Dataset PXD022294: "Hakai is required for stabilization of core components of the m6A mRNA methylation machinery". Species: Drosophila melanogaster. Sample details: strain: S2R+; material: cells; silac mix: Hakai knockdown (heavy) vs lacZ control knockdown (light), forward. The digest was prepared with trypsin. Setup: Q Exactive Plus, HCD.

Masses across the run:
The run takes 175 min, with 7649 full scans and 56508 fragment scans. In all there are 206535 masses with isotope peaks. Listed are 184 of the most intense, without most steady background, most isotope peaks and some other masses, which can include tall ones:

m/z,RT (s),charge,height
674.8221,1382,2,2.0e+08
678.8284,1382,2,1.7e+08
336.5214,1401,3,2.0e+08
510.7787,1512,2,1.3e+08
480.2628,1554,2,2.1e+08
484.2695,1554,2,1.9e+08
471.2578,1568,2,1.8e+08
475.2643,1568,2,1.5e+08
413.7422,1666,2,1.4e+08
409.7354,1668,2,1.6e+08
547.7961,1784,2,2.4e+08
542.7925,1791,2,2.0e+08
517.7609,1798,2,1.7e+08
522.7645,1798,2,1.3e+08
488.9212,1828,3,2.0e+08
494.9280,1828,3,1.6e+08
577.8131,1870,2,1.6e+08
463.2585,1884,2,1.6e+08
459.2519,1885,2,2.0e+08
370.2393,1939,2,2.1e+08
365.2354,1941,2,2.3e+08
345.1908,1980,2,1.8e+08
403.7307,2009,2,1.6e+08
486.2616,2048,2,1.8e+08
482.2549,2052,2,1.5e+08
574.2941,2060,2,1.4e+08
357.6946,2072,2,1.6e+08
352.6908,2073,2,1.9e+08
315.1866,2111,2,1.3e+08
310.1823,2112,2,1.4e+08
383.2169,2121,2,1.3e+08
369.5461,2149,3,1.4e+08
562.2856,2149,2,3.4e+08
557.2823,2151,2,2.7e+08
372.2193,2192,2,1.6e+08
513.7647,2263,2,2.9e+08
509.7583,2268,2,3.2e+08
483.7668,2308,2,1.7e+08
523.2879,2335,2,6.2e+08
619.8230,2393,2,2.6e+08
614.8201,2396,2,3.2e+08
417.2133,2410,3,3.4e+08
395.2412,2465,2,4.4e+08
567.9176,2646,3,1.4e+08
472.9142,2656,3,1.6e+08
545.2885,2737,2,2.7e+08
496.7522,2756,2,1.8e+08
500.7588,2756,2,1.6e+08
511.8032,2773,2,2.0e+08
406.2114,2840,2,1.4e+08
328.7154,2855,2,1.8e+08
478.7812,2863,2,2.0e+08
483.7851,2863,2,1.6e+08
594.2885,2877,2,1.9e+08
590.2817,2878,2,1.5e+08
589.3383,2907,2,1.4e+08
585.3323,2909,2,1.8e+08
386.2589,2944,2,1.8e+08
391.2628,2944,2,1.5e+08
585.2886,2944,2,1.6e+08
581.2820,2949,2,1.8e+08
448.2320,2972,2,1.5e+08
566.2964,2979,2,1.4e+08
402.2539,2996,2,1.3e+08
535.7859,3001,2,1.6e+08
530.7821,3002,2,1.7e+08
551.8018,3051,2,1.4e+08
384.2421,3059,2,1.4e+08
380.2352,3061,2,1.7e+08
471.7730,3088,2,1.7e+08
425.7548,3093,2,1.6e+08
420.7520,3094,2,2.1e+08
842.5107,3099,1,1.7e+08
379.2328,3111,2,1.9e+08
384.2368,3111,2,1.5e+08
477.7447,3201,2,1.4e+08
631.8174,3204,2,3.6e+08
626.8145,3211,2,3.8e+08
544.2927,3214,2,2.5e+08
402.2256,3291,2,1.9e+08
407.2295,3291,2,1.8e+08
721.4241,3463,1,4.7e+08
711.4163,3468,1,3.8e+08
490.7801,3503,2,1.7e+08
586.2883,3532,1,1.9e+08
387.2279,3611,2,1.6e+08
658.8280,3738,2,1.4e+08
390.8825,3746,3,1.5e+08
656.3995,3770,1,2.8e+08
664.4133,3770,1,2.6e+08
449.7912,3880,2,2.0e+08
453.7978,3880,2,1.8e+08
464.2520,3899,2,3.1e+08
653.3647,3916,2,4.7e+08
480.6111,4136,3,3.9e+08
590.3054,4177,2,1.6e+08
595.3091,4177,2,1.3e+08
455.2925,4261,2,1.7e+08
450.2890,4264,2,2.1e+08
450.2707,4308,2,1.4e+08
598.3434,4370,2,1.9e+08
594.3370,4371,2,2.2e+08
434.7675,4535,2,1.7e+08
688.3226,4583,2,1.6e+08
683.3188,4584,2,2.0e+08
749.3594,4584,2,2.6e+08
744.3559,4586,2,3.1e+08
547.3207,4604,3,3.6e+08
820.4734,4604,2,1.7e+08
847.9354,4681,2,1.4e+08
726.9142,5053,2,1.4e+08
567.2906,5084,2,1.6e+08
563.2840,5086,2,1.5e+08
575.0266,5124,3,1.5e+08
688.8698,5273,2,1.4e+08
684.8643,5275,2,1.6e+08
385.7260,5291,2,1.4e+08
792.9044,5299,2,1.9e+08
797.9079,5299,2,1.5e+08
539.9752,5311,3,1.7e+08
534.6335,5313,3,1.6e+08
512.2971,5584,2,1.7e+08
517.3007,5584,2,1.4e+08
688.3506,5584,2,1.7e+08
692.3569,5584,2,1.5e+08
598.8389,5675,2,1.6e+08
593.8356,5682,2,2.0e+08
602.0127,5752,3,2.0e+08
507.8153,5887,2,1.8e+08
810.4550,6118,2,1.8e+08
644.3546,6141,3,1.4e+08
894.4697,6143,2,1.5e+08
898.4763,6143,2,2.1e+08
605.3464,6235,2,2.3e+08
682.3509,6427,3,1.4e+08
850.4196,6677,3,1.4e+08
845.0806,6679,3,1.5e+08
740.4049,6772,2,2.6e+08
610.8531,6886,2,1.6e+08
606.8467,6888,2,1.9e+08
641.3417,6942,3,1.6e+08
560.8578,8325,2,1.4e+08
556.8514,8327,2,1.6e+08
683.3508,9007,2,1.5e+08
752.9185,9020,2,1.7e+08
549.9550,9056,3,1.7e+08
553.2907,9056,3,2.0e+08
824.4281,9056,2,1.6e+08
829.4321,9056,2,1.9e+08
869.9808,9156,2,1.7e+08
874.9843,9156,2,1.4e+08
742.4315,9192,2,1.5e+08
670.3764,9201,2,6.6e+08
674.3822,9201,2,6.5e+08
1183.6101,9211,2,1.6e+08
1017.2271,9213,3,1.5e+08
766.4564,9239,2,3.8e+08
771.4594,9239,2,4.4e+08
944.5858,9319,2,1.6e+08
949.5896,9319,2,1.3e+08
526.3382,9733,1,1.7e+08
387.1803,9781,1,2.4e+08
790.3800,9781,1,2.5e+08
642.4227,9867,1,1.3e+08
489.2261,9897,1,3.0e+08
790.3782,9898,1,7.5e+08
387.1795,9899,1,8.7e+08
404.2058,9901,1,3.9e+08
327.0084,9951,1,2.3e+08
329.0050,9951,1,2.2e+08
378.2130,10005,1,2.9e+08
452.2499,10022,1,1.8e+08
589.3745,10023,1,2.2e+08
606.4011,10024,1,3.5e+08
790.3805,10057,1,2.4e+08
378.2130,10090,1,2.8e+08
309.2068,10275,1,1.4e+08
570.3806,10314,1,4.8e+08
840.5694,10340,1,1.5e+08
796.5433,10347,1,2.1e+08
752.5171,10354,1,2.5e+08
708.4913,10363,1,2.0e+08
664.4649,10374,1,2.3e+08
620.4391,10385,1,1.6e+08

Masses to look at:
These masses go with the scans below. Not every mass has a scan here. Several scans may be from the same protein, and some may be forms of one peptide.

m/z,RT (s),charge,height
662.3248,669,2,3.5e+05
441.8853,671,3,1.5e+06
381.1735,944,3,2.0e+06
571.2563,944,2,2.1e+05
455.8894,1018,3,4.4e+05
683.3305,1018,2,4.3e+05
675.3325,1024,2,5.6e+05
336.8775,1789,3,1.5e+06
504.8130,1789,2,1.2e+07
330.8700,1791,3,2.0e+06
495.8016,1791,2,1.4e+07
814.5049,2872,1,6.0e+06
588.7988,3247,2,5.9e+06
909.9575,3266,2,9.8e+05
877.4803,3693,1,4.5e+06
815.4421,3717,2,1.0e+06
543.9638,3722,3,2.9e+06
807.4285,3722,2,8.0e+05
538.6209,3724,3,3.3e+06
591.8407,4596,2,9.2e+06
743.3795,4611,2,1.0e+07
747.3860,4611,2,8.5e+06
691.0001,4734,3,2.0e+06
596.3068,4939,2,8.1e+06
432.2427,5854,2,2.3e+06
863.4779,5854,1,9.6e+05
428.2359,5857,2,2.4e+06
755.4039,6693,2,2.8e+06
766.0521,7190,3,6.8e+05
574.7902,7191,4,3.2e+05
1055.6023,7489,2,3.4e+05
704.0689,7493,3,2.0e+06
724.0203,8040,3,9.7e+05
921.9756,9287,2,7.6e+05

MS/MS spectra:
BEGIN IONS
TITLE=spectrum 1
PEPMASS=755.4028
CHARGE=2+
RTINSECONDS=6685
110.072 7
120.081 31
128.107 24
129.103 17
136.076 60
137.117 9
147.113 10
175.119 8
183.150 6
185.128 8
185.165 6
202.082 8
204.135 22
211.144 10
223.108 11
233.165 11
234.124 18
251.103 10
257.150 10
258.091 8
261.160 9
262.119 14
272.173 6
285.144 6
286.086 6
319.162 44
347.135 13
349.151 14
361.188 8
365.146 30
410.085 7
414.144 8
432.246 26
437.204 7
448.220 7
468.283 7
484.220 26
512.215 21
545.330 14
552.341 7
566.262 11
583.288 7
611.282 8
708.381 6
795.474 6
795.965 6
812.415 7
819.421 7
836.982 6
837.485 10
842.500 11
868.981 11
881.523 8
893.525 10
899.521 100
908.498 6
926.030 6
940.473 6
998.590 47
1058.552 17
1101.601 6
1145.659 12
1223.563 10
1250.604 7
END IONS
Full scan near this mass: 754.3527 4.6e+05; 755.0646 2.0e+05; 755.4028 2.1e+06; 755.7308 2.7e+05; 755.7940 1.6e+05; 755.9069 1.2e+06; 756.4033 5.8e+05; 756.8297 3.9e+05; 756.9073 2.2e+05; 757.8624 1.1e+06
What each peak is: 147.113 y(1)+; 204.135 y(2)+; 319.162 y(3)+; 432.246 y(4)+; 545.330 y(5)+; 842.500 y(8)+; 899.521 y(9)+; 998.590 y(10)+; 1145.659 y(11)+; 251.103 b(2)+; 365.146 b(3)+; 512.215 b(4)+; 611.282 b(5)+; 129.103 y(1)-H2O+; 347.135 b(3)-H2O+; 223.108 a(2)+; 484.220 a(4)+; 583.288 a(5)+; 183.150 internal-PI-CO; 202.082 internal-SN; 211.144 internal-PI; 234.124 internal-NF-CO; 262.119 internal-NF; 349.151 internal-SNF; 361.188 internal-NFV; 448.220 internal-SNFV; 552.341 internal-PILLN[+0.9840]; 120.081 F immonium; 136.076 Y immonium
Candidate: YSNFVGSPILLN[+0.9840]GK [almost certain, 99%]
Protein: Heat shock protein 75 kDa, mitochondrial (Trap1, A1Z6L9)

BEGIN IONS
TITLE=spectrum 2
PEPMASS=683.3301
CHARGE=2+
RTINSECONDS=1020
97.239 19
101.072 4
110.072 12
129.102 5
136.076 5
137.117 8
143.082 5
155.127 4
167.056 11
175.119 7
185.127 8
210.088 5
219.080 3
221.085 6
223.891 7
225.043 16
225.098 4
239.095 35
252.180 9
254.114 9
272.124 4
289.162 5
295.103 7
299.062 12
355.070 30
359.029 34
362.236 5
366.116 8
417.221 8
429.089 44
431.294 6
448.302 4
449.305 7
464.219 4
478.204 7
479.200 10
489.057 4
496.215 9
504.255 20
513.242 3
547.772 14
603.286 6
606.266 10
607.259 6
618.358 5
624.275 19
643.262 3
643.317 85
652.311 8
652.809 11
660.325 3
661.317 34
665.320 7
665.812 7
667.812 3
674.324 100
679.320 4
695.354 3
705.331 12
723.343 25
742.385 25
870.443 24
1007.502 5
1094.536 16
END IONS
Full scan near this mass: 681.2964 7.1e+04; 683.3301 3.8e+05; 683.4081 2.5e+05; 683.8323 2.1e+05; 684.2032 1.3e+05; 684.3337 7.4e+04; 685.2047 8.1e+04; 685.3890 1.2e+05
What each peak is: 175.119 y(1)+; 289.162 y(2)+; 417.221 y(3)+; 643.317 y(5)+; 742.385 y(6)+; 870.443 y(7)+; 1007.502 y(8)+; 504.255 y(8)++; 1094.536 y(9)+; 547.772 y(9)++; 272.124 b(2)+; 496.215 b(4)+; 624.275 b(5)+; 723.343 b(6)+; 603.286 y(10)-NH3++; 254.114 b(2)-H2O+; 478.204 b(4)-H2O+; 606.266 b(5)-H2O+; 705.331 b(6)-H2O+; 674.324 prec-H2O++; 225.098 internal-SH; 101.072 Q immonium; 110.072 H immonium
Candidate: [+42.0106]-TQSHQVPEQNR [highly likely, 85%]
Protein: Heat shock protein 75 kDa, mitochondrial (Trap1, A1Z6L9)

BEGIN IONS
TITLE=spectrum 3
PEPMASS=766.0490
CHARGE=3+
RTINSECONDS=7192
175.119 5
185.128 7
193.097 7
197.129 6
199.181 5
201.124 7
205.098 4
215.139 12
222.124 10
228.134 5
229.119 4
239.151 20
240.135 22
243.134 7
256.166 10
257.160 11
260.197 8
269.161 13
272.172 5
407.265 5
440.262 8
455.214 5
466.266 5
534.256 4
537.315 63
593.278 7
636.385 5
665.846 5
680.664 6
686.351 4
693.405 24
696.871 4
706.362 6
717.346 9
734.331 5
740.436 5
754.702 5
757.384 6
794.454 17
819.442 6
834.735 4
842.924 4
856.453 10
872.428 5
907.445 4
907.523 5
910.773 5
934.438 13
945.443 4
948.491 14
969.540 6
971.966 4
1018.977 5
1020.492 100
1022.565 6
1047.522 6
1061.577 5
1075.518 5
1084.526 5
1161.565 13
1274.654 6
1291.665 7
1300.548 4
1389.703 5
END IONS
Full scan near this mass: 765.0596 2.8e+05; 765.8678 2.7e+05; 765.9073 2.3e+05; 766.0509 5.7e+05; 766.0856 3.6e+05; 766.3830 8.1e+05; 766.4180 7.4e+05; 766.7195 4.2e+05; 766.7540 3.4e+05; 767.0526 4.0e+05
What each peak is: 260.197 y(2)+; 407.265 y(3)+; 740.436 y(6)+; 696.871 y(11)++; 842.924 y(13)++; 907.445 y(14)++; 971.966 y(15)++; 1020.492 y(16)++; 680.664 y(16)+++; 1084.526 y(17)++; 257.160 b(2)+; 945.443 b(15)++; 1018.977 b(16)++; 1075.518 b(17)++; 239.151 b(2)-H2O+; 240.135 b(2)-NH3+
Candidate: KQPEEYEAFYRDYGLFLK [almost certain, 99%]
Protein: Heat shock protein 75 kDa, mitochondrial (Trap1, A1Z6L9)

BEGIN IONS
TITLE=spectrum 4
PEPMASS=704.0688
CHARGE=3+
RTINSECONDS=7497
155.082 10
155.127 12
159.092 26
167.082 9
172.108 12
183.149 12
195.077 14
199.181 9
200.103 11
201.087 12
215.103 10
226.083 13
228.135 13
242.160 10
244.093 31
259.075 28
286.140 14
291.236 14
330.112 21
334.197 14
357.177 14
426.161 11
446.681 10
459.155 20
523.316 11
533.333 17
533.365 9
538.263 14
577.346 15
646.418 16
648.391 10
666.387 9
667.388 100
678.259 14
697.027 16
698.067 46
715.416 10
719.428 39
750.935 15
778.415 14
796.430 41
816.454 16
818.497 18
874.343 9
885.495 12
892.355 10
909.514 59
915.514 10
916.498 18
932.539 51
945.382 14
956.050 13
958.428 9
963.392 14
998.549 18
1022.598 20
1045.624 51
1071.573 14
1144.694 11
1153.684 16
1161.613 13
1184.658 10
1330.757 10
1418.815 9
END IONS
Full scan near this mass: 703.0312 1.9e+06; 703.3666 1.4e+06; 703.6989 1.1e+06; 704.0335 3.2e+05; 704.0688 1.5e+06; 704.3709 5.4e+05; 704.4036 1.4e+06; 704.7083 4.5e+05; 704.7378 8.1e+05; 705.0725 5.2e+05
What each peak is: 155.127 y(1)+; 242.160 y(2)+; 667.388 y(6)+; 334.197 y(6)++; 796.430 y(7)+; 909.514 y(8)+; 1022.598 y(9)+; 1418.815 y(12)+; 956.050 y(16)++; 200.103 b(2)+; 778.415 y(7)-H2O+; 426.161 b(4)-NH3+; 538.263 b(5)-H2O+; 885.495 b(8)-NH3+; 1071.573 b(9)-NH3+; 1184.658 b(10)-NH3+; 172.108 a(2)+; 698.067 prec-H2O+++; 357.177 internal-NEI; 533.333 internal-K[+8.0142]PLW; 159.092 W immonium
Candidate: QANEIK[+8.0142]PLWLLEPQSISK[+8.0142] [highly likely, 90%]
Protein: Heat shock protein 75 kDa, mitochondrial (Trap1, A1Z6L9)

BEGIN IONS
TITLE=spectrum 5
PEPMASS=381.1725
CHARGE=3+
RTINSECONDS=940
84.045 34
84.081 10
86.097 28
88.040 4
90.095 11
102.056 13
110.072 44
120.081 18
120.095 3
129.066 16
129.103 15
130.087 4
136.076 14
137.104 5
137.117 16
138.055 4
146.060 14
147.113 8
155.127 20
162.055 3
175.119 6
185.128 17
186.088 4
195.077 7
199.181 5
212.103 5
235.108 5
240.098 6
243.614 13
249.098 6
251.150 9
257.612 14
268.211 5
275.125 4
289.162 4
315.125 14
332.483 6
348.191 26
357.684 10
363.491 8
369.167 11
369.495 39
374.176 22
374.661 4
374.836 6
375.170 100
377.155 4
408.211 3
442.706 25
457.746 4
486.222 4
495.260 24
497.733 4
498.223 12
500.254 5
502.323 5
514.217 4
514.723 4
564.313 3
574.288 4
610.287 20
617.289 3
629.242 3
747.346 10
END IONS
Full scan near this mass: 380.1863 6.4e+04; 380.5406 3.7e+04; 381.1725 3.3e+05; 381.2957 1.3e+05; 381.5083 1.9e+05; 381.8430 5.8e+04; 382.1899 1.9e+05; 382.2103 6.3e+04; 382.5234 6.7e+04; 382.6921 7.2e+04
What each peak is: 185.128 y(1)+; 348.191 y(2)+; 495.260 y(3)+; 610.287 y(4)+; 747.346 y(5)+; 374.176 y(5)++; 442.706 y(6)++; 497.733 y(7)-H2O++; 498.223 y(7)-NH3++; 240.098 b(2)-H2O+; 377.155 b(3)-H2O+; 514.217 b(4)-H2O+; 257.612 b(4)-H2O++; 629.242 b(5)-H2O+; 315.125 b(5)-H2O++; 102.056 a(1)+; 375.170 prec-H2O+++; 275.125 internal-HH; 84.045 E-H2O immonium; 88.040 D immonium; 110.072 H immonium; 120.081 F immonium; 136.076 Y immonium
Candidate: EQHHDFYR[+10.0083] [almost certain, 99%]
Protein: Heat shock protein 75 kDa, mitochondrial (Trap1, A1Z6L9)

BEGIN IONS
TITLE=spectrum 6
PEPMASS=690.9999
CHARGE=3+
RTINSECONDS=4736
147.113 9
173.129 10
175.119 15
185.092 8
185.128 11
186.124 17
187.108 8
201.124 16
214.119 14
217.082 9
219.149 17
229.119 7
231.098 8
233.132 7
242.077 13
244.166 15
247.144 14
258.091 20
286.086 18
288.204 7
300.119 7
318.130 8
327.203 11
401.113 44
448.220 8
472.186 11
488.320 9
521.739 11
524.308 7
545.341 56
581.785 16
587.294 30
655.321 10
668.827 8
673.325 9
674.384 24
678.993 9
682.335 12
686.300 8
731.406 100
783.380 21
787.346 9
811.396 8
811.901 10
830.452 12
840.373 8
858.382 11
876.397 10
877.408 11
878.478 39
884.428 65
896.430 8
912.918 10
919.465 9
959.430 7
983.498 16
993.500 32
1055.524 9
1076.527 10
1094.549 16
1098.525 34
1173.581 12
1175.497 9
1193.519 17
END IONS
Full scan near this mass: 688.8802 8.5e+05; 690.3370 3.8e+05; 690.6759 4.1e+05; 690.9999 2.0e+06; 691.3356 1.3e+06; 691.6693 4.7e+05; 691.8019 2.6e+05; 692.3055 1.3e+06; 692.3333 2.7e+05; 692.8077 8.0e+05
What each peak is: 175.119 y(1)+; 288.204 y(2)+; 488.320 y(4)+; 545.341 y(5)+; 674.384 y(6)+; 731.406 y(7)+; 878.478 y(8)+; 993.500 y(9)+; 1094.549 y(10)+; 876.397 b(8)+; 1193.519 b(11)+; 686.300 b(6)-H2O+; 787.346 b(7)-H2O+; 858.382 b(8)-H2O+; 959.430 b(9)-H2O+; 231.098 a(2)+; 318.130 a(3)+; 877.408 b(8)+ isotope
Candidate: EESKETTATTDFGEGSLLR [almost certain, 99%]
Protein: Heat shock protein 75 kDa, mitochondrial (Trap1, A1Z6L9)

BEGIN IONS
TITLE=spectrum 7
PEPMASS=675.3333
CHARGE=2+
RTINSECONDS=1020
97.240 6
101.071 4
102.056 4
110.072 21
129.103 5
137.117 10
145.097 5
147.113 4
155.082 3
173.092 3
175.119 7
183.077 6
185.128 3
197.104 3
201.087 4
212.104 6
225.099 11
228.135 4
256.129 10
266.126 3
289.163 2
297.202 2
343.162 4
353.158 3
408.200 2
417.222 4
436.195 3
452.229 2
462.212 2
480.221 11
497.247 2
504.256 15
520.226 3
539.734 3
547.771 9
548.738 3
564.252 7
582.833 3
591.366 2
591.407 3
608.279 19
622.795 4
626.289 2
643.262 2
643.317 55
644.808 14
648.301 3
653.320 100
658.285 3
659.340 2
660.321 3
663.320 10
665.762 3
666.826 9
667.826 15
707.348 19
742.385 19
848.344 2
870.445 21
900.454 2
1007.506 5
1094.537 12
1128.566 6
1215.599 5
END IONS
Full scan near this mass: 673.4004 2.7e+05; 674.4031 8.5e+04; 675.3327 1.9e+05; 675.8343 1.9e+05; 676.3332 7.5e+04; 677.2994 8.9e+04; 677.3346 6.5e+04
Against scan 2, the neutral mass is about 15.99 Da lighter. The peaks in common include that scan's y(3)+, y(5)+, y(6)+, y(7)+, y(8)+, y(8)++, y(9)+ and y(9)++. Shifted by that mass: scan 2's b(2)+ to 256.129, b(4)+ to 480.221, b(5)+ to 608.279, b(6)+ to 707.348.
What each peak is: 175.119 y(1)+; 289.163 y(2)+; 417.222 y(3)+; 643.317 y(5)+; 742.385 y(6)+; 870.445 y(7)+; 1007.506 y(8)+; 504.256 y(8)++; 1094.537 y(9)+; 547.771 y(9)++; 256.129 b(2)+; 343.162 b(3)+; 480.221 b(4)+; 608.279 b(5)+; 707.348 b(6)+; 626.289 y(5)-NH3+; 462.212 b(4)-H2O+; 228.135 a(2)+; 452.229 a(4)+; 666.826 prec-NH3++; 197.104 internal-SH-CO; 225.099 internal-SH; 266.126 internal-HQ; 353.158 internal-QSH; 101.071 Q immonium; 102.056 E immonium; 110.072 H immonium
Candidate: [+26.0157]-TQSHQVPEQNR [more likely than not, 80%]
Protein: Heat shock protein 75 kDa, mitochondrial (Trap1, A1Z6L9), if the peptide is right

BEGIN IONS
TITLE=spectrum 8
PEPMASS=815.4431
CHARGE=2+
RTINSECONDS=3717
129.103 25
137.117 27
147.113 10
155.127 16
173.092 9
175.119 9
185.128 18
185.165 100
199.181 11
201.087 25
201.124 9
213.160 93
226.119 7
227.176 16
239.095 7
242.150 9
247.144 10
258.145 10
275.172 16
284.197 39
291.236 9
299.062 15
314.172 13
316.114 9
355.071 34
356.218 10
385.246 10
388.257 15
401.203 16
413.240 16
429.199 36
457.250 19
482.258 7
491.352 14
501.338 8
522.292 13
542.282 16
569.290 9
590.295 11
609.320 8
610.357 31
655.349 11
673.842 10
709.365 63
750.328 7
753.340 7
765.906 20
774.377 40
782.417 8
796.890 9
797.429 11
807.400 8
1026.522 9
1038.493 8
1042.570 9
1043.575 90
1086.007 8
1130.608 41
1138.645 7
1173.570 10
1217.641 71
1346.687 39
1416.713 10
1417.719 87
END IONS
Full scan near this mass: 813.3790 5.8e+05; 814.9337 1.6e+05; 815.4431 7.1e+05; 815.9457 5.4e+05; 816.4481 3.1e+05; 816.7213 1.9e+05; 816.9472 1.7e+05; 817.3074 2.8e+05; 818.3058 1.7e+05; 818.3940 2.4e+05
What each peak is: 155.127 y(1)+; 291.236 y(2)+; 491.352 y(4)+; 1043.575 y(8)+; 522.292 y(8)++; 1130.608 y(9)+; 1217.641 y(10)+; 609.320 y(10)++; 1346.687 y(11)+; 673.842 y(11)++; 1417.719 y(12)+; 709.365 y(12)++; 765.906 y(13)++; 213.160 b(2)+; 284.197 b(3)+; 413.240 b(4)+; 137.117 y(1)-H2O+; 482.258 b(5)-H2O+; 569.290 b(6)-H2O+; 185.165 a(2)+; 385.246 a(4)+; 173.092 internal-AE-CO; 185.128 internal-LA; 201.087 internal-AE; 201.124 internal-SL; 314.172 internal-LAE; 401.203 internal-LAES
Candidate: VLAESSPYYESLK[+8.0142]K[+8.0142] [almost certain, 99%]
Protein: Heat shock protein 75 kDa, mitochondrial (Trap1, A1Z6L9)

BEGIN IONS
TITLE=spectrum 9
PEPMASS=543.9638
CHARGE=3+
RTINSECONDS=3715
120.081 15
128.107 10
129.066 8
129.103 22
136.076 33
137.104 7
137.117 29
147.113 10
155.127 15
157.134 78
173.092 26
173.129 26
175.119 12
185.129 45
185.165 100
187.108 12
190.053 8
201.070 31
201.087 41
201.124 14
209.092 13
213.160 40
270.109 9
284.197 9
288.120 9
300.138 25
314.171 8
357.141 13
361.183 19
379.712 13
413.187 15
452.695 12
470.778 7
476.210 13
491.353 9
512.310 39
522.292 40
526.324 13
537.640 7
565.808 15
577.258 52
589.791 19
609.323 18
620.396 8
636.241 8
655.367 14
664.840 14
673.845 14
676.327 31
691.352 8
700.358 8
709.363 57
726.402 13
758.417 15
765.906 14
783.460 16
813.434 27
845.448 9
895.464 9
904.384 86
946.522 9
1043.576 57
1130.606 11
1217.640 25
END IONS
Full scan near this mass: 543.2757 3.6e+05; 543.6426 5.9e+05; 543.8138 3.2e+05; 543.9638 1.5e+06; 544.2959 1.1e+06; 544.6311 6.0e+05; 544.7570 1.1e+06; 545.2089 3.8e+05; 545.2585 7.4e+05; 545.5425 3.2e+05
Same neutral mass as scan 8, in a different charge state and at about the same time. The peaks in common include scan 8's y(8)+, y(8)++, y(9)+, y(10)+, y(10)++, y(11)++, y(12)++ and y(13)++.
What each peak is: 155.127 y(1)+; 491.353 y(4)+; 620.396 y(5)+; 783.460 y(6)+; 946.522 y(7)+; 1043.576 y(8)+; 522.292 y(8)++; 1130.606 y(9)+; 565.808 y(9)++; 1217.640 y(10)+; 609.323 y(10)++; 673.845 y(11)++; 709.363 y(12)++; 765.906 y(13)++; 213.160 b(2)+; 284.197 b(3)+; 137.117 y(1)-H2O+; 664.840 y(11)-H2O++; 700.358 y(12)-H2O++; 185.165 a(2)+; 270.109 internal-AES-H2O; 288.120 internal-AES; 314.171 internal-LAE; 136.076 Y immonium
Candidate: VLAESSPYYESLK[+8.0142]K[+8.0142] [almost certain, 99%]
Protein: Heat shock protein 75 kDa, mitochondrial (Trap1, A1Z6L9)

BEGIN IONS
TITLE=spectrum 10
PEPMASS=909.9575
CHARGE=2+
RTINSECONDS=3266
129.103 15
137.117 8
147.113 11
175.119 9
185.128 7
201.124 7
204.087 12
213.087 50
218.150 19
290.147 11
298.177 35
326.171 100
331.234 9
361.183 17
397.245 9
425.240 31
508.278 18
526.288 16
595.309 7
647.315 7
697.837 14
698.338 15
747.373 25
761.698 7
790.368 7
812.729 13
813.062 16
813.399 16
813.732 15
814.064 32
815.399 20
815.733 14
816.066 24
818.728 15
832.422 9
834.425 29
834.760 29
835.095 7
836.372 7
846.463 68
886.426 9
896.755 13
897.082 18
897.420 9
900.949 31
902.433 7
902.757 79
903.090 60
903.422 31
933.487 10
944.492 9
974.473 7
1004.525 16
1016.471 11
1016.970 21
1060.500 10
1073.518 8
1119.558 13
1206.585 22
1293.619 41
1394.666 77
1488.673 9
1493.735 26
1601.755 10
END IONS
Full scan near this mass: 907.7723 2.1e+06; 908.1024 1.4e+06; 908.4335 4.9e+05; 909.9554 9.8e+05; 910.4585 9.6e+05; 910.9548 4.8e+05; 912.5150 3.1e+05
What each peak is: 147.113 y(1)+; 218.150 y(2)+; 331.234 y(3)+; 846.463 y(7)+; 933.487 y(8)+; 1004.525 y(9)+; 1119.558 y(10)+; 1206.585 y(11)+; 1293.619 y(12)+; 647.315 y(12)++; 1394.666 y(13)+; 697.837 y(13)++; 1493.735 y(14)+; 747.373 y(14)++; 832.422 y(16)++; 213.087 b(2)+; 326.171 b(3)+; 425.240 b(4)+; 526.288 b(5)+; 1488.673 b(14)+; 1601.755 b(15)+; 129.103 y(1)-H2O+; 201.124 y(2)-NH3+; 508.278 b(5)-H2O+; 595.309 b(6)-H2O+; 298.177 a(3)+; 397.245 a(4)+; 900.949 prec-H2O++; 185.128 internal-IA; 698.338 y(13)++ isotope
Candidate: [+26.0157]-EGIVTSSDASEKEEIAK [highly likely, 90%]
Protein: Heat shock protein 75 kDa, mitochondrial (Trap1, A1Z6L9)

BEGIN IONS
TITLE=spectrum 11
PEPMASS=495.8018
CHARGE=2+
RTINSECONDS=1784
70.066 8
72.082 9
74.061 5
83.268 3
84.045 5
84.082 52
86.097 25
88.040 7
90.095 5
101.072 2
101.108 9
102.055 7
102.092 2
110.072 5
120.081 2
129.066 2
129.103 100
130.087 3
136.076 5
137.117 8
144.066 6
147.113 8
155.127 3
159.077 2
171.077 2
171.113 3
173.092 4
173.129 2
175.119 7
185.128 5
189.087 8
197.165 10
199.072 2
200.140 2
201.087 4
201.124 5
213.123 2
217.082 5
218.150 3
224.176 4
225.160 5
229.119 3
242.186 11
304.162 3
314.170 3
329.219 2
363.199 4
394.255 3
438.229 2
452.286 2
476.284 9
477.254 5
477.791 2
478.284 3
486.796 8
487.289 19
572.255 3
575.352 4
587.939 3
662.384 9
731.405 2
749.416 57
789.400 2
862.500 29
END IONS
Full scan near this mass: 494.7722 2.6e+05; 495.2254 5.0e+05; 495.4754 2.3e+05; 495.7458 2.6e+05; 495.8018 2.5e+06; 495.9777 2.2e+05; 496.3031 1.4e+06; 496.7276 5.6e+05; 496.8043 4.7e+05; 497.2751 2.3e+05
What each peak is: 175.119 y(1)+; 363.199 y(3)+; 476.284 y(4)+; 575.352 y(5)+; 662.384 y(6)+; 749.416 y(7)+; 862.500 y(8)+; 242.186 b(2)+; 329.219 b(3)+; 731.405 y(7)-H2O+; 224.176 b(2)-H2O+; 225.160 b(2)-NH3+; 101.108 a(1)+; 486.796 prec-H2O++; 487.289 prec-NH3++; 72.082 V immonium; 74.061 T immonium; 84.082 K-NH3 immonium; 86.097 L/I immonium
Candidate: KLSSVISTR [almost certain, 99%]
Protein: Heat shock protein 75 kDa, mitochondrial (Trap1, A1Z6L9)

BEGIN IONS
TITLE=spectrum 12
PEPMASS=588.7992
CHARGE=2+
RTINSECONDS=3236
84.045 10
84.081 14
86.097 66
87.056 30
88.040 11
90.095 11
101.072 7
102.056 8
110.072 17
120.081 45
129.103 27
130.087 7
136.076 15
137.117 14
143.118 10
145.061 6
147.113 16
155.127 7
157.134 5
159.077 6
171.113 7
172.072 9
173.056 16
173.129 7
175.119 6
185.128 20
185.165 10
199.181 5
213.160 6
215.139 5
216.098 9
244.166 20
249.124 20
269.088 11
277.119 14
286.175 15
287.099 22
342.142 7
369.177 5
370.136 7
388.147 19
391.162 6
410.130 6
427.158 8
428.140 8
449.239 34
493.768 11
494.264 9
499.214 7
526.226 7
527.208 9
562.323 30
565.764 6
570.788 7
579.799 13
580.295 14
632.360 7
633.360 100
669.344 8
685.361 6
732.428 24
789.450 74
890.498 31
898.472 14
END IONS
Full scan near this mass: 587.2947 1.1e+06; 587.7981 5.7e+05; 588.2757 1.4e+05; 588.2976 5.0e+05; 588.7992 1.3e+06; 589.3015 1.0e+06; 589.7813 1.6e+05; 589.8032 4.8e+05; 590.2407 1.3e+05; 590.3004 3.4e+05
What each peak is: 185.128 y(1)+; 286.175 y(2)+; 449.239 y(3)+; 562.323 y(4)+; 633.360 y(5)+; 732.428 y(6)+; 789.450 y(7)+; 890.498 y(8)+; 173.056 b(2)+; 287.099 b(3)+; 388.147 b(4)+; 493.768 y(9)-H2O++; 494.264 y(9)-NH3++; 269.088 b(3)-H2O+; 370.136 b(4)-H2O+; 427.158 b(5)-H2O+; 428.140 b(5)-NH3+; 526.226 b(6)-H2O+; 527.208 b(6)-NH3+; 88.040 a(1)+; 145.061 a(2)+; 579.799 prec-H2O++; 143.118 internal-VA-CO; 159.077 internal-TG; 171.113 internal-VA; 172.072 internal-GN; 216.098 internal-NT; 86.097 L/I immonium; 87.056 N immonium; 136.076 Y immonium; 580.295 prec-H2O++ isotope
Candidate: DGNTGVALYTR[+10.0083] [almost certain, 99%]
Protein: Heat shock protein 75 kDa, mitochondrial (Trap1, A1Z6L9)

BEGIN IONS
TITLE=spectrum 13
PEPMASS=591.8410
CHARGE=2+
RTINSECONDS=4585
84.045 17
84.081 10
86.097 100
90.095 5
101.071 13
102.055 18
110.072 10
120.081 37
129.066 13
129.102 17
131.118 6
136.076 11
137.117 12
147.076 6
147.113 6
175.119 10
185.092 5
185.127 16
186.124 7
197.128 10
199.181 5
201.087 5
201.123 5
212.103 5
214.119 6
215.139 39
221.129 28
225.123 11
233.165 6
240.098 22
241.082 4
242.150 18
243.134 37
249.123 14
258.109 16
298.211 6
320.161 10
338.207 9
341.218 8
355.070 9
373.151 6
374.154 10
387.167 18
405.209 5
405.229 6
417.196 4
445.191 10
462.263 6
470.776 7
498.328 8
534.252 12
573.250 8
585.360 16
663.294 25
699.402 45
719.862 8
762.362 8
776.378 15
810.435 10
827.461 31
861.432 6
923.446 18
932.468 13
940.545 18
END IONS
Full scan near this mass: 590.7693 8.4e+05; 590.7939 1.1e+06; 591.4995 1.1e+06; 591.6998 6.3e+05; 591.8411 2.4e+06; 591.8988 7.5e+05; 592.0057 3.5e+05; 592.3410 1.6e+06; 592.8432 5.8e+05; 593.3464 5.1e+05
What each peak is: 185.127 y(1)+; 298.211 y(2)+; 498.328 y(4)+; 585.360 y(5)+; 699.402 y(6)+; 827.461 y(7)+; 940.545 y(8)+; 470.776 y(8)++; 243.134 b(2)+; 810.435 y(7)-NH3+; 405.229 y(7)-H2O++; 462.263 y(8)-NH3++; 225.123 b(2)-H2O+; 338.207 b(3)-H2O+; 102.055 a(1)+; 215.139 a(2)+; 201.123 internal-SL; 242.150 internal-LQ; 84.045 E-H2O immonium; 86.097 L/I immonium; 101.071 Q immonium
Candidate: ELLQNSSLIR[+10.0083] [almost certain, 99%]
Protein: Heat shock protein 75 kDa, mitochondrial (Trap1, A1Z6L9)

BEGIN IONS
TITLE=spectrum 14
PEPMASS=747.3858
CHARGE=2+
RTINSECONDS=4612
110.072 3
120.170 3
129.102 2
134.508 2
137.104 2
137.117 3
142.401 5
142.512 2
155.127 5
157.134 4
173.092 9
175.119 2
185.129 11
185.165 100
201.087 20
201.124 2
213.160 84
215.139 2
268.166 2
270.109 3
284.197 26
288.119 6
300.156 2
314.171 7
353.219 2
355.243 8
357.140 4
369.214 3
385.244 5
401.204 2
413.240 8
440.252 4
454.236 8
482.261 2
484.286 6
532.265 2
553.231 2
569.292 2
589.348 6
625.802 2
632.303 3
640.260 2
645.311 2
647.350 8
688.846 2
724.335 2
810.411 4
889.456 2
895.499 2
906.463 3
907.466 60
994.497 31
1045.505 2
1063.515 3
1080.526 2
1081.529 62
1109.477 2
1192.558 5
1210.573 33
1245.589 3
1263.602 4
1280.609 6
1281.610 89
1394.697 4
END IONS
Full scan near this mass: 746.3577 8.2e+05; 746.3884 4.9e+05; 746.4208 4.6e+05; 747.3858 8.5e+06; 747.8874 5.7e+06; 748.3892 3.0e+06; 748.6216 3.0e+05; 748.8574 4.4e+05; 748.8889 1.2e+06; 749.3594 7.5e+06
Against scan 9, this peptide measures about 136.11 Da lighter. The peaks in common include scan 9's b(2)+, b(3)+ and y(1)+. Moved by the same mass: that scan's y(4)+ to 355.243 (y(3)+ here), y(5)+ to 484.286 (y(4)+ here), y(6)+ to 647.350 (y(5)+ here), y(7)+ to 810.411 (y(6)+ here), y(8)+ to 907.466 (y(7)+ here).
What each peak is: 155.127 y(1)+; 355.243 y(3)+; 484.286 y(4)+; 647.350 y(5)+; 810.411 y(6)+; 907.466 y(7)+; 454.236 y(7)++; 994.497 y(8)+; 1081.529 y(9)+; 1210.573 y(10)+; 1281.610 y(11)+; 1394.697 y(12)+; 213.160 b(2)+; 284.197 b(3)+; 413.240 b(4)+; 137.117 y(1)-H2O+; 889.456 y(7)-H2O+; 1063.515 y(9)-H2O+; 532.265 y(9)-H2O++; 1192.558 y(10)-H2O+; 1263.602 y(11)-H2O+; 632.303 y(11)-H2O++; 688.846 y(12)-H2O++; 482.261 b(5)-H2O+; 569.292 b(6)-H2O+; 185.165 a(2)+; 385.244 a(4)+; 157.134 internal-LA-CO; 173.092 internal-AE-CO; 185.129 internal-LA; 201.087 internal-AE; 201.124 internal-SL; 270.109 internal-AES-H2O; 288.119 internal-AES; 314.171 internal-LAE; 401.204 internal-LAES; 553.231 internal-PYYE; 640.260 internal-PYYES
Candidate: VLAESSPYYESLK[+8.0142] [almost certain, 99%]
Protein: Heat shock protein 75 kDa, mitochondrial (Trap1, A1Z6L9)

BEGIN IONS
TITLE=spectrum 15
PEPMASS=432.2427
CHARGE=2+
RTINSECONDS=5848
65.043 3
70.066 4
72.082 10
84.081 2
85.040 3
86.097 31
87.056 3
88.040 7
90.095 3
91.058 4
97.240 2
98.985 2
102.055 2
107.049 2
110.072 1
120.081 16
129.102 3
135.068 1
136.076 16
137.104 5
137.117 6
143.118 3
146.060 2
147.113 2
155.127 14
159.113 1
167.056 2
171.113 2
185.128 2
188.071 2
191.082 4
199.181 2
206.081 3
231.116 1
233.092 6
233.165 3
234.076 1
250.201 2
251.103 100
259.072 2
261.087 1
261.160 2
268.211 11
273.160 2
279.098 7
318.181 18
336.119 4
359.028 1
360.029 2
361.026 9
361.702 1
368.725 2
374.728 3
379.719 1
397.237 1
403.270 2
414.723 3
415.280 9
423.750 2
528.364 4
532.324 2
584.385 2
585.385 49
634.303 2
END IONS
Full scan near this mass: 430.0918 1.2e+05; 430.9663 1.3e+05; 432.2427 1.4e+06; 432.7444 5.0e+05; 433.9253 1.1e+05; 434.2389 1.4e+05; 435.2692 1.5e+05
What each peak is: 155.127 y(1)+; 268.211 y(2)+; 415.280 y(3)+; 528.364 y(4)+; 585.385 y(5)+; 374.728 y(6)++; 279.098 b(2)+; 336.119 b(3)+; 137.117 y(1)-H2O+; 250.201 y(2)-H2O+; 261.087 b(2)-H2O+; 88.040 a(1)+; 251.103 a(2)+; 143.118 internal-GL-CO; 171.113 internal-GL; 233.165 internal-LF-CO; 261.160 internal-LF; 318.181 internal-GLF; 86.097 L/I immonium; 120.081 F immonium; 136.076 Y immonium
Candidate: DYGLFLK[+8.0142] [almost certain, 99%]
Protein: Heat shock protein 75 kDa, mitochondrial (Trap1, A1Z6L9)

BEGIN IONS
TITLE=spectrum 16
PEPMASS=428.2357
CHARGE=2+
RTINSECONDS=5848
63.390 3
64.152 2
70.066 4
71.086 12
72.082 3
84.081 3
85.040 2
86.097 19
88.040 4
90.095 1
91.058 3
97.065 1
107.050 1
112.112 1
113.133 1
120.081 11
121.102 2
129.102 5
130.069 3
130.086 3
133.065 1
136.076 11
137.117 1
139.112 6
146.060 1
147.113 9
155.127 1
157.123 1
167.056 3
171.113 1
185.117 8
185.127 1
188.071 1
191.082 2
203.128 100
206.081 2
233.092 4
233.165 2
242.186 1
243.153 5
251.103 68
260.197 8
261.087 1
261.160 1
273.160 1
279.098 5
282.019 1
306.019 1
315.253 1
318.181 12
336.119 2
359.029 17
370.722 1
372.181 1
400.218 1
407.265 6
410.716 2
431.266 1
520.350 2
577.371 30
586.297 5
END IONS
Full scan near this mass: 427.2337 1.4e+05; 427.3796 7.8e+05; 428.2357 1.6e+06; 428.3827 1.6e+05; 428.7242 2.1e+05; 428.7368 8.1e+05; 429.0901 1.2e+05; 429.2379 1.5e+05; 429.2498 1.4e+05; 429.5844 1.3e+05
Compared with scan 15, the neutral mass is about 8.01 Da lighter. Shared peaks include scan 15's b(2)+ and b(3)+. Shifted by that mass: that scan's y(1)+ to 147.113, y(2)+ to 260.197, y(3)+ to 407.265, y(4)+ to 520.350, y(5)+ to 577.371.
What each peak is: 147.113 y(1)+; 260.197 y(2)+; 407.265 y(3)+; 520.350 y(4)+; 577.371 y(5)+; 370.722 y(6)++; 279.098 b(2)+; 336.119 b(3)+; 129.102 y(1)-H2O+; 130.086 y(1)-NH3+; 242.186 y(2)-H2O+; 261.087 b(2)-H2O+; 88.040 a(1)+; 251.103 a(2)+; 171.113 internal-GL; 233.165 internal-LF-CO; 261.160 internal-LF; 318.181 internal-GLF; 431.266 internal-GLFL; 84.081 K-NH3 immonium; 86.097 L/I immonium; 120.081 F immonium; 136.076 Y immonium
Candidate: DYGLFLK [almost certain, 99%]
Protein: Heat shock protein 75 kDa, mitochondrial (Trap1, A1Z6L9)

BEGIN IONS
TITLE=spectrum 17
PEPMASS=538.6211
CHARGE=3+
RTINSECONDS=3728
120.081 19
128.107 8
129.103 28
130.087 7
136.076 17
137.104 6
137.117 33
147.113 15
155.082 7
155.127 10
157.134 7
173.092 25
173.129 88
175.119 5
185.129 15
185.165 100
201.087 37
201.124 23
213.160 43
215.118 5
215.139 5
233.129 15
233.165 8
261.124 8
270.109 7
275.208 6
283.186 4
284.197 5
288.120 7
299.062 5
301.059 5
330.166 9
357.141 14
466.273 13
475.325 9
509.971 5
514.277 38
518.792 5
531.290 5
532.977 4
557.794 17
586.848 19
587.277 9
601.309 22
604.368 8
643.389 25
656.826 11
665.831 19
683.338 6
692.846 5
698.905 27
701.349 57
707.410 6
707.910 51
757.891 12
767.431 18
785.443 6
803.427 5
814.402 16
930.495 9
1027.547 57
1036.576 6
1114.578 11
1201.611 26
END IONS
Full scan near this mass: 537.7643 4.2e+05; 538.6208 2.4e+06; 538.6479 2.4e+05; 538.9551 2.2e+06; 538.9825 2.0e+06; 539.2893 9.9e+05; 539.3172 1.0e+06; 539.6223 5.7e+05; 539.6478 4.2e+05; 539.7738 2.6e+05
Relative to scan 9, the neutral mass is about 16.03 Da lighter. Recurring here: that scan's b(2)+ and b(3)+. Moved by the same mass: scan 9's y(4)+ to 475.325, y(5)+ to 604.368, y(6)+ to 767.431, y(7)+ to 930.495, y(8)+ to 1027.547.
What each peak is: 147.113 y(1)+; 275.208 y(2)+; 475.325 y(4)+; 604.368 y(5)+; 767.431 y(6)+; 930.495 y(7)+; 1027.547 y(8)+; 514.277 y(8)++; 1114.578 y(9)+; 557.794 y(9)++; 1201.611 y(10)+; 601.309 y(10)++; 665.831 y(11)++; 701.349 y(12)++; 757.891 y(13)++; 213.160 b(2)+; 284.197 b(3)+; 129.103 y(1)-H2O+; 130.087 y(1)-NH3+; 656.826 y(11)-H2O++; 185.165 a(2)+; 157.134 internal-LA-CO; 173.092 internal-AE-CO; 173.129 internal-SL-CO; 185.129 internal-LA; 201.087 internal-AE; 201.124 internal-SL; 233.129 internal-PY-CO; 261.124 internal-PY; 270.109 internal-AES-H2O; 288.120 internal-AES; 330.166 internal-ESL; 136.076 Y immonium
Candidate: VLAESSPYYESLKK [almost certain, 99%]
Protein: Heat shock protein 75 kDa, mitochondrial (Trap1, A1Z6L9)

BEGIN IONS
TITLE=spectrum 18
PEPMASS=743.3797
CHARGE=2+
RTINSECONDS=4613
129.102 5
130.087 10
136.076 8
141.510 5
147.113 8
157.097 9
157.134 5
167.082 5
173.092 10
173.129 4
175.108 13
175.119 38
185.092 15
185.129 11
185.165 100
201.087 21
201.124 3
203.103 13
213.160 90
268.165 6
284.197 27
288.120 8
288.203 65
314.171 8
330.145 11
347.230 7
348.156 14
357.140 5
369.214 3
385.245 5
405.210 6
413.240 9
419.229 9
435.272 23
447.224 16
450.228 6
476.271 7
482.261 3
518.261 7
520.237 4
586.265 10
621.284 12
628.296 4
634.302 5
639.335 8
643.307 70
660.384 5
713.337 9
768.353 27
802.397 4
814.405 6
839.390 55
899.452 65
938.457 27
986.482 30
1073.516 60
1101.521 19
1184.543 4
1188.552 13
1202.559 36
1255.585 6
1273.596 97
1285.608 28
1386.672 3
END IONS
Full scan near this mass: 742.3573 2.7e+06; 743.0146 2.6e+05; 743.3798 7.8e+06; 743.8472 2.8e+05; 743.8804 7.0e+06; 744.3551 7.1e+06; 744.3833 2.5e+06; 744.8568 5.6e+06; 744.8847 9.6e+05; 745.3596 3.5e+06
Relative to scan 14, this peptide measures about 8.01 Da lighter. Shared peaks include that scan's b(2)+, b(3)+ and b(4)+. Shifted by that mass: scan 14's y(1)+ to 147.113, y(3)+ to 347.230, y(4)+ to 476.271, y(5)+ to 639.335, y(6)+ to 802.397.
What each peak is: 147.113 y(1)+; 347.230 y(3)+; 476.271 y(4)+; 639.335 y(5)+; 802.397 y(6)+; 899.452 y(7)+; 450.228 y(7)++; 986.482 y(8)+; 1073.516 y(9)+; 1202.559 y(10)+; 1273.596 y(11)+; 1386.672 y(12)+; 213.160 b(2)+; 284.197 b(3)+; 413.240 b(4)+; 129.102 y(1)-H2O+; 130.087 y(1)-NH3+; 1184.543 y(10)-H2O+; 1255.585 y(11)-H2O+; 628.296 y(11)-H2O++; 482.261 b(5)-H2O+; 185.165 a(2)+; 385.245 a(4)+; 157.097 internal-SP-CO; 157.134 internal-LA-CO; 167.082 internal-SP-H2O; 173.092 internal-AE-CO; 173.129 internal-SL-CO; 185.092 internal-SP; 185.129 internal-LA; 201.087 internal-AE; 201.124 internal-SL; 288.120 internal-AES; 314.171 internal-LAE; 330.145 internal-SPY-H2O; 348.156 internal-SPY; 136.076 Y immonium
Candidate: VLAESSPYYESLK [almost certain, 99%]
Protein: Heat shock protein 75 kDa, mitochondrial (Trap1, A1Z6L9)

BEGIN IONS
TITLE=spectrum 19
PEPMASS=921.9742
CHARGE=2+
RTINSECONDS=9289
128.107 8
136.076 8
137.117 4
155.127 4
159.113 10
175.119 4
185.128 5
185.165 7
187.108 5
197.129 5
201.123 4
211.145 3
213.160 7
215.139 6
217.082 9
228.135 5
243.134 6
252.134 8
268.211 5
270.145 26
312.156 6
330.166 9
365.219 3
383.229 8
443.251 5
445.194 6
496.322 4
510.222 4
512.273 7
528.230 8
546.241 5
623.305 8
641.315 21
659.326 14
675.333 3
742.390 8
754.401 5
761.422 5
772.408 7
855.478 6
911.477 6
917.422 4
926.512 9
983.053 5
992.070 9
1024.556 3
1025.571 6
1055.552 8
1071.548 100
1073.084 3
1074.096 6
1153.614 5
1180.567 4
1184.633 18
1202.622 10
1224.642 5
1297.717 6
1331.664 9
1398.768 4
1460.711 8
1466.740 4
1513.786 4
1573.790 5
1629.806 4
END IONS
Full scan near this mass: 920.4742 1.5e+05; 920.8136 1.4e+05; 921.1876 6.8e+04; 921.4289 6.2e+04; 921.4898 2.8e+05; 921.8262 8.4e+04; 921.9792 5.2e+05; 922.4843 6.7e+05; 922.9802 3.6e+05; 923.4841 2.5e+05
What each peak is: 175.119 y(1)+; 675.333 y(5)+; 1071.548 y(8)+; 1184.633 y(9)+; 1297.717 y(10)+; 1398.768 y(11)+; 1513.786 y(12)+; 217.082 b(2)+; 330.166 b(3)+; 445.194 b(4)+; 546.241 b(5)+; 659.326 b(6)+; 772.408 b(7)+; 312.156 b(3)-H2O+; 528.230 b(5)-H2O+; 641.315 b(6)-H2O+; 754.401 b(7)-H2O+; 197.129 internal-TL-H2O; 211.145 internal-IP; 215.139 internal-TL; 243.134 internal-EL; 443.251 internal-LDTL
Candidate: SELDTLIPWLEEELR [highly likely, 90%]
Protein: Heat shock protein 75 kDa, mitochondrial (Trap1, A1Z6L9)

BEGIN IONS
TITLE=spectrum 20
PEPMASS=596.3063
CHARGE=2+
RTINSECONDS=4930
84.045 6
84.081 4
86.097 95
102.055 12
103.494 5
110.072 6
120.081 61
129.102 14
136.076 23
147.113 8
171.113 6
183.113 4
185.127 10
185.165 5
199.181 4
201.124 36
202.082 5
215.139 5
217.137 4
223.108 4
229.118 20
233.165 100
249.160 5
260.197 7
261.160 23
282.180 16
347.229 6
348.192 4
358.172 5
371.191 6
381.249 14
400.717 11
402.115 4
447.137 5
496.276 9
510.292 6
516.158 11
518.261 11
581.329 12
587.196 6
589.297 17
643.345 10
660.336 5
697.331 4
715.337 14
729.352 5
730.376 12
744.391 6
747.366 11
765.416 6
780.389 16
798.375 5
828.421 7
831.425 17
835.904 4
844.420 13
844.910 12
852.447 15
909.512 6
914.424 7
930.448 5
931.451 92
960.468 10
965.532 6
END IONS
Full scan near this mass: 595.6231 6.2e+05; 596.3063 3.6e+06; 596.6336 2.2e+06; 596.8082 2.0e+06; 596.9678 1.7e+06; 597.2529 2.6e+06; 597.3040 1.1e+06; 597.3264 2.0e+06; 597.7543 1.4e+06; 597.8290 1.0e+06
What each peak is: 185.127 y(1)+; 282.180 y(2)+; 381.249 y(3)+; 496.276 y(4)+; 643.345 y(5)+; 730.376 y(6)+; 844.420 y(7)+; 931.451 y(8)+; 261.160 b(2)+; 348.192 b(3)+; 914.424 y(8)-NH3+; 233.165 a(2)+; 183.113 internal-IS-H2O; 201.124 internal-IS; 202.082 internal-SN; 86.097 L/I immonium; 120.081 F immonium
Candidate: FISNSFDVPR[+10.0083] [almost certain, 99%]
Protein: Heat shock protein 75 kDa, mitochondrial (Trap1, A1Z6L9)

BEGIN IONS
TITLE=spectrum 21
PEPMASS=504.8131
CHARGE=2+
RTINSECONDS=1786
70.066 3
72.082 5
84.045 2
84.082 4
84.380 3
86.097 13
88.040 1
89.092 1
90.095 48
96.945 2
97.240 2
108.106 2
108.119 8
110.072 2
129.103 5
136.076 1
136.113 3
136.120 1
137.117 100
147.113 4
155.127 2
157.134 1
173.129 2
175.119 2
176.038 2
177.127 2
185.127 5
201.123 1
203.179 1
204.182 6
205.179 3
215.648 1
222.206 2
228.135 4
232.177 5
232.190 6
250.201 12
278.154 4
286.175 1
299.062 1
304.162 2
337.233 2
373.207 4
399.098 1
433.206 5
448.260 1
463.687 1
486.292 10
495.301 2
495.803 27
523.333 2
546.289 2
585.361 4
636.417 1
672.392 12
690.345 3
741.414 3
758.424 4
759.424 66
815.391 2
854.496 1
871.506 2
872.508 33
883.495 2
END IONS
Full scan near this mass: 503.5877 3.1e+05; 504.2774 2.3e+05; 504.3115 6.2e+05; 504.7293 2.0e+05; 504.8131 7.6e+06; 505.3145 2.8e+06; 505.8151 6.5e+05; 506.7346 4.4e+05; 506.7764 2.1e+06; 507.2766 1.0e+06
What each peak is: 185.127 y(1)+; 286.175 y(2)+; 373.207 y(3)+; 486.292 y(4)+; 585.361 y(5)+; 672.392 y(6)+; 759.424 y(7)+; 872.508 y(8)+; 250.201 b(2)+; 337.233 b(3)+; 523.333 b(5)+; 636.417 b(6)+; 741.414 y(7)-H2O+; 854.496 y(8)-H2O+; 232.190 b(2)-H2O+; 222.206 a(2)+; 495.803 prec-H2O++; 173.129 internal-LS-CO; 201.123 internal-LS; 72.082 V immonium; 86.097 L/I immonium
Candidate: K[+8.0142]LSSVISTR[+10.0083] [almost certain, 99%]
Protein: Heat shock protein 75 kDa, mitochondrial (Trap1, A1Z6L9)

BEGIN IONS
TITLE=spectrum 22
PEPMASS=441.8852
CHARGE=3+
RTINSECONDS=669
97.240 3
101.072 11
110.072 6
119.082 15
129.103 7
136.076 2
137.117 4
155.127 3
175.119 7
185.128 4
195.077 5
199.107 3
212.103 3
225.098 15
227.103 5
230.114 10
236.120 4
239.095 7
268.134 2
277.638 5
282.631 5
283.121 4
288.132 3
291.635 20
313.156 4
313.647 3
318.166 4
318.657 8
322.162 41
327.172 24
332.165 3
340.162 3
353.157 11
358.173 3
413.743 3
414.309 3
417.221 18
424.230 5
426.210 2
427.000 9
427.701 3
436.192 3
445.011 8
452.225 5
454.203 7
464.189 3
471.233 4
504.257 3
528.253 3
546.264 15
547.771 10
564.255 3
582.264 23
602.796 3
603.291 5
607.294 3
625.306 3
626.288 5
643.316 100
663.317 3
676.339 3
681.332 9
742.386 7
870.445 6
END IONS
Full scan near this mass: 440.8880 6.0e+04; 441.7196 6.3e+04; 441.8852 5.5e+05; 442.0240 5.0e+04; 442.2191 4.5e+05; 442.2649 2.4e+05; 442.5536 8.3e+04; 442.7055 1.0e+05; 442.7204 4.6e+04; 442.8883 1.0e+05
Against scan 2, the neutral mass is about 42.01 Da lighter. The peaks in common include scan 2's y(1)+, y(3)+, y(5)+, y(6)+, y(7)+, y(8)++ and y(9)++. Shifted by that mass: scan 2's b(2)+ to 230.114, b(4)+ to 454.203, b(5)+ to 582.264, b(6)+ to 681.332.
What each peak is: 175.119 y(1)+; 417.221 y(3)+; 546.264 y(4)+; 643.316 y(5)+; 322.162 y(5)++; 742.386 y(6)+; 870.445 y(7)+; 504.257 y(8)++; 547.771 y(9)++; 230.114 b(2)+; 454.203 b(4)+; 582.264 b(5)+; 291.635 b(5)++; 681.332 b(6)+; 528.253 y(4)-H2O+; 625.306 y(5)-H2O+; 626.288 y(5)-NH3+; 313.156 y(5)-H2O++; 313.647 y(5)-NH3++; 602.796 y(10)-H2O++; 603.291 y(10)-NH3++; 212.103 b(2)-H2O+; 436.192 b(4)-H2O+; 564.255 b(5)-H2O+; 282.631 b(5)-H2O++; 283.121 b(5)-NH3++; 663.317 b(6)-H2O+; 332.165 b(6)-H2O++; 426.210 a(4)+; 199.107 internal-PE-CO; 225.098 internal-SH; 227.103 internal-PE; 353.157 internal-QSH; 452.225 internal-SHQV; 101.072 Q immonium; 110.072 H immonium
Candidate: TQSHQVPEQNR [almost certain, 99%]
Protein: Heat shock protein 75 kDa, mitochondrial (Trap1, A1Z6L9)

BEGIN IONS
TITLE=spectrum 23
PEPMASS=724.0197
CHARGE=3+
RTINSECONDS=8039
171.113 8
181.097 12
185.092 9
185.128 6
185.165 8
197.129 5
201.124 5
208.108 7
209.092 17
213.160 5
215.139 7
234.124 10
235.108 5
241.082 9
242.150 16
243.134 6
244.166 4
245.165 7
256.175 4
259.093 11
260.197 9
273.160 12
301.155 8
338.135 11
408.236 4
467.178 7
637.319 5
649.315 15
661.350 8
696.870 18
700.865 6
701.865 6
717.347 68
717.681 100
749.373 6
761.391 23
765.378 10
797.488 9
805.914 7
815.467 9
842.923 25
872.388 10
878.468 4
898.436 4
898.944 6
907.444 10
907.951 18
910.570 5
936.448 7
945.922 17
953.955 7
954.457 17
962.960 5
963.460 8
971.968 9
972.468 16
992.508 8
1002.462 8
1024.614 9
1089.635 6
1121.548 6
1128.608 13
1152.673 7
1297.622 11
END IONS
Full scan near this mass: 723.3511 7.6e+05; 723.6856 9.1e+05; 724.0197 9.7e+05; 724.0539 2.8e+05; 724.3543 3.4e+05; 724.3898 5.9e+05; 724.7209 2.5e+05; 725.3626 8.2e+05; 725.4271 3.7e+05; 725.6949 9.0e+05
What each peak is: 260.197 y(2)+; 661.350 y(10)++; 696.870 y(11)++; 761.391 y(12)++; 842.923 y(13)++; 907.444 y(14)++; 971.968 y(15)++; 898.436 y(14)-H2O++; 962.960 y(15)-H2O++; 963.460 y(15)-NH3++; 208.108 b(2)-H2O+; 209.092 b(2)-NH3+; 338.135 b(3)-NH3+; 467.178 b(4)-NH3+; 872.388 b(14)-H2O++; 945.922 b(15)-H2O++; 1002.462 b(16)-H2O++; 717.347 prec-H2O+++; 717.681 prec-NH3+++; 171.113 internal-GL; 241.082 internal-EE-H2O; 259.093 internal-EE; 898.944 y(14)-H2O++ isotope; 907.951 y(14)++ isotope; 972.468 y(15)++ isotope
Candidate: QPEEYEAFYRDYGLFLK selected as M+2 [highly likely, 90%]
Protein: Heat shock protein 75 kDa, mitochondrial (Trap1, A1Z6L9)

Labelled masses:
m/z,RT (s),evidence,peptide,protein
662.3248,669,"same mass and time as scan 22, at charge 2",TQSHQVPEQNR,Trap1
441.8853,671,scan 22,TQSHQVPEQNR,Trap1
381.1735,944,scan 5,EQHHDFYR[+10.0083],Trap1
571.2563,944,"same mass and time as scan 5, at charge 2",EQHHDFYR[+10.0083],Trap1
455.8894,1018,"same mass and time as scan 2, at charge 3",[+42.0106]-TQSHQVPEQNR,Trap1
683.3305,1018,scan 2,[+42.0106]-TQSHQVPEQNR,Trap1
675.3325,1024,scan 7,[+26.0157]-TQSHQVPEQNR (uncertain),"Trap1, if the peptide is right"
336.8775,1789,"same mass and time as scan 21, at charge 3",K[+8.0142]LSSVISTR[+10.0083],Trap1
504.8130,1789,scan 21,K[+8.0142]LSSVISTR[+10.0083],Trap1
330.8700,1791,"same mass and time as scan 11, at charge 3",KLSSVISTR,Trap1
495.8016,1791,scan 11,KLSSVISTR,Trap1
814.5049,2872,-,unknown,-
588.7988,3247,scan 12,DGNTGVALYTR[+10.0083],Trap1
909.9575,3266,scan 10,[+26.0157]-EGIVTSSDASEKEEIAK,Trap1
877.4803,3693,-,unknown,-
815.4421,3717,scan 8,VLAESSPYYESLK[+8.0142]K[+8.0142],Trap1
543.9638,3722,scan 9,VLAESSPYYESLK[+8.0142]K[+8.0142],Trap1
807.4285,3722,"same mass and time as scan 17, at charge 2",VLAESSPYYESLKK,Trap1
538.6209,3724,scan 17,VLAESSPYYESLKK,Trap1
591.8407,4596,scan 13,ELLQNSSLIR[+10.0083],Trap1
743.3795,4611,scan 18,VLAESSPYYESLK,Trap1
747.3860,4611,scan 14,VLAESSPYYESLK[+8.0142],Trap1
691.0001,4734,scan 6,EESKETTATTDFGEGSLLR,Trap1
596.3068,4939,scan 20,FISNSFDVPR[+10.0083],Trap1
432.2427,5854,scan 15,DYGLFLK[+8.0142],Trap1
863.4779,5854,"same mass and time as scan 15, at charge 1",DYGLFLK[+8.0142],Trap1
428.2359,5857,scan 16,DYGLFLK,Trap1
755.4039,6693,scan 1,YSNFVGSPILLN[+0.9840]GK,Trap1
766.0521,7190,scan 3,KQPEEYEAFYRDYGLFLK,Trap1
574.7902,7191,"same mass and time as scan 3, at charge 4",KQPEEYEAFYRDYGLFLK,Trap1
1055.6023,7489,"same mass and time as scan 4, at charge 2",QANEIK[+8.0142]PLWLLEPQSISK[+8.0142],Trap1
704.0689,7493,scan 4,QANEIK[+8.0142]PLWLLEPQSISK[+8.0142],Trap1
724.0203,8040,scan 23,QPEEYEAFYRDYGLFLK selected as M+2,Trap1
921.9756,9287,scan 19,SELDTLIPWLEEELR,Trap1

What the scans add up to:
- Scans 1, 2, 3, 4, 5, 6, 8, 9, 10, 11, 12, 13, 14, 15, 16, 17, 18, 19, 20, 21, 22 and 23: 16 peptides of Heat shock protein 75 kDa, mitochondrial (Trap1, A1Z6L9). These scans cover residues 265-314, 346-356, 391-409, 420-454, 495-508, 545-578 and 611-621 of its 691 residues. Scan 7 may belong here too.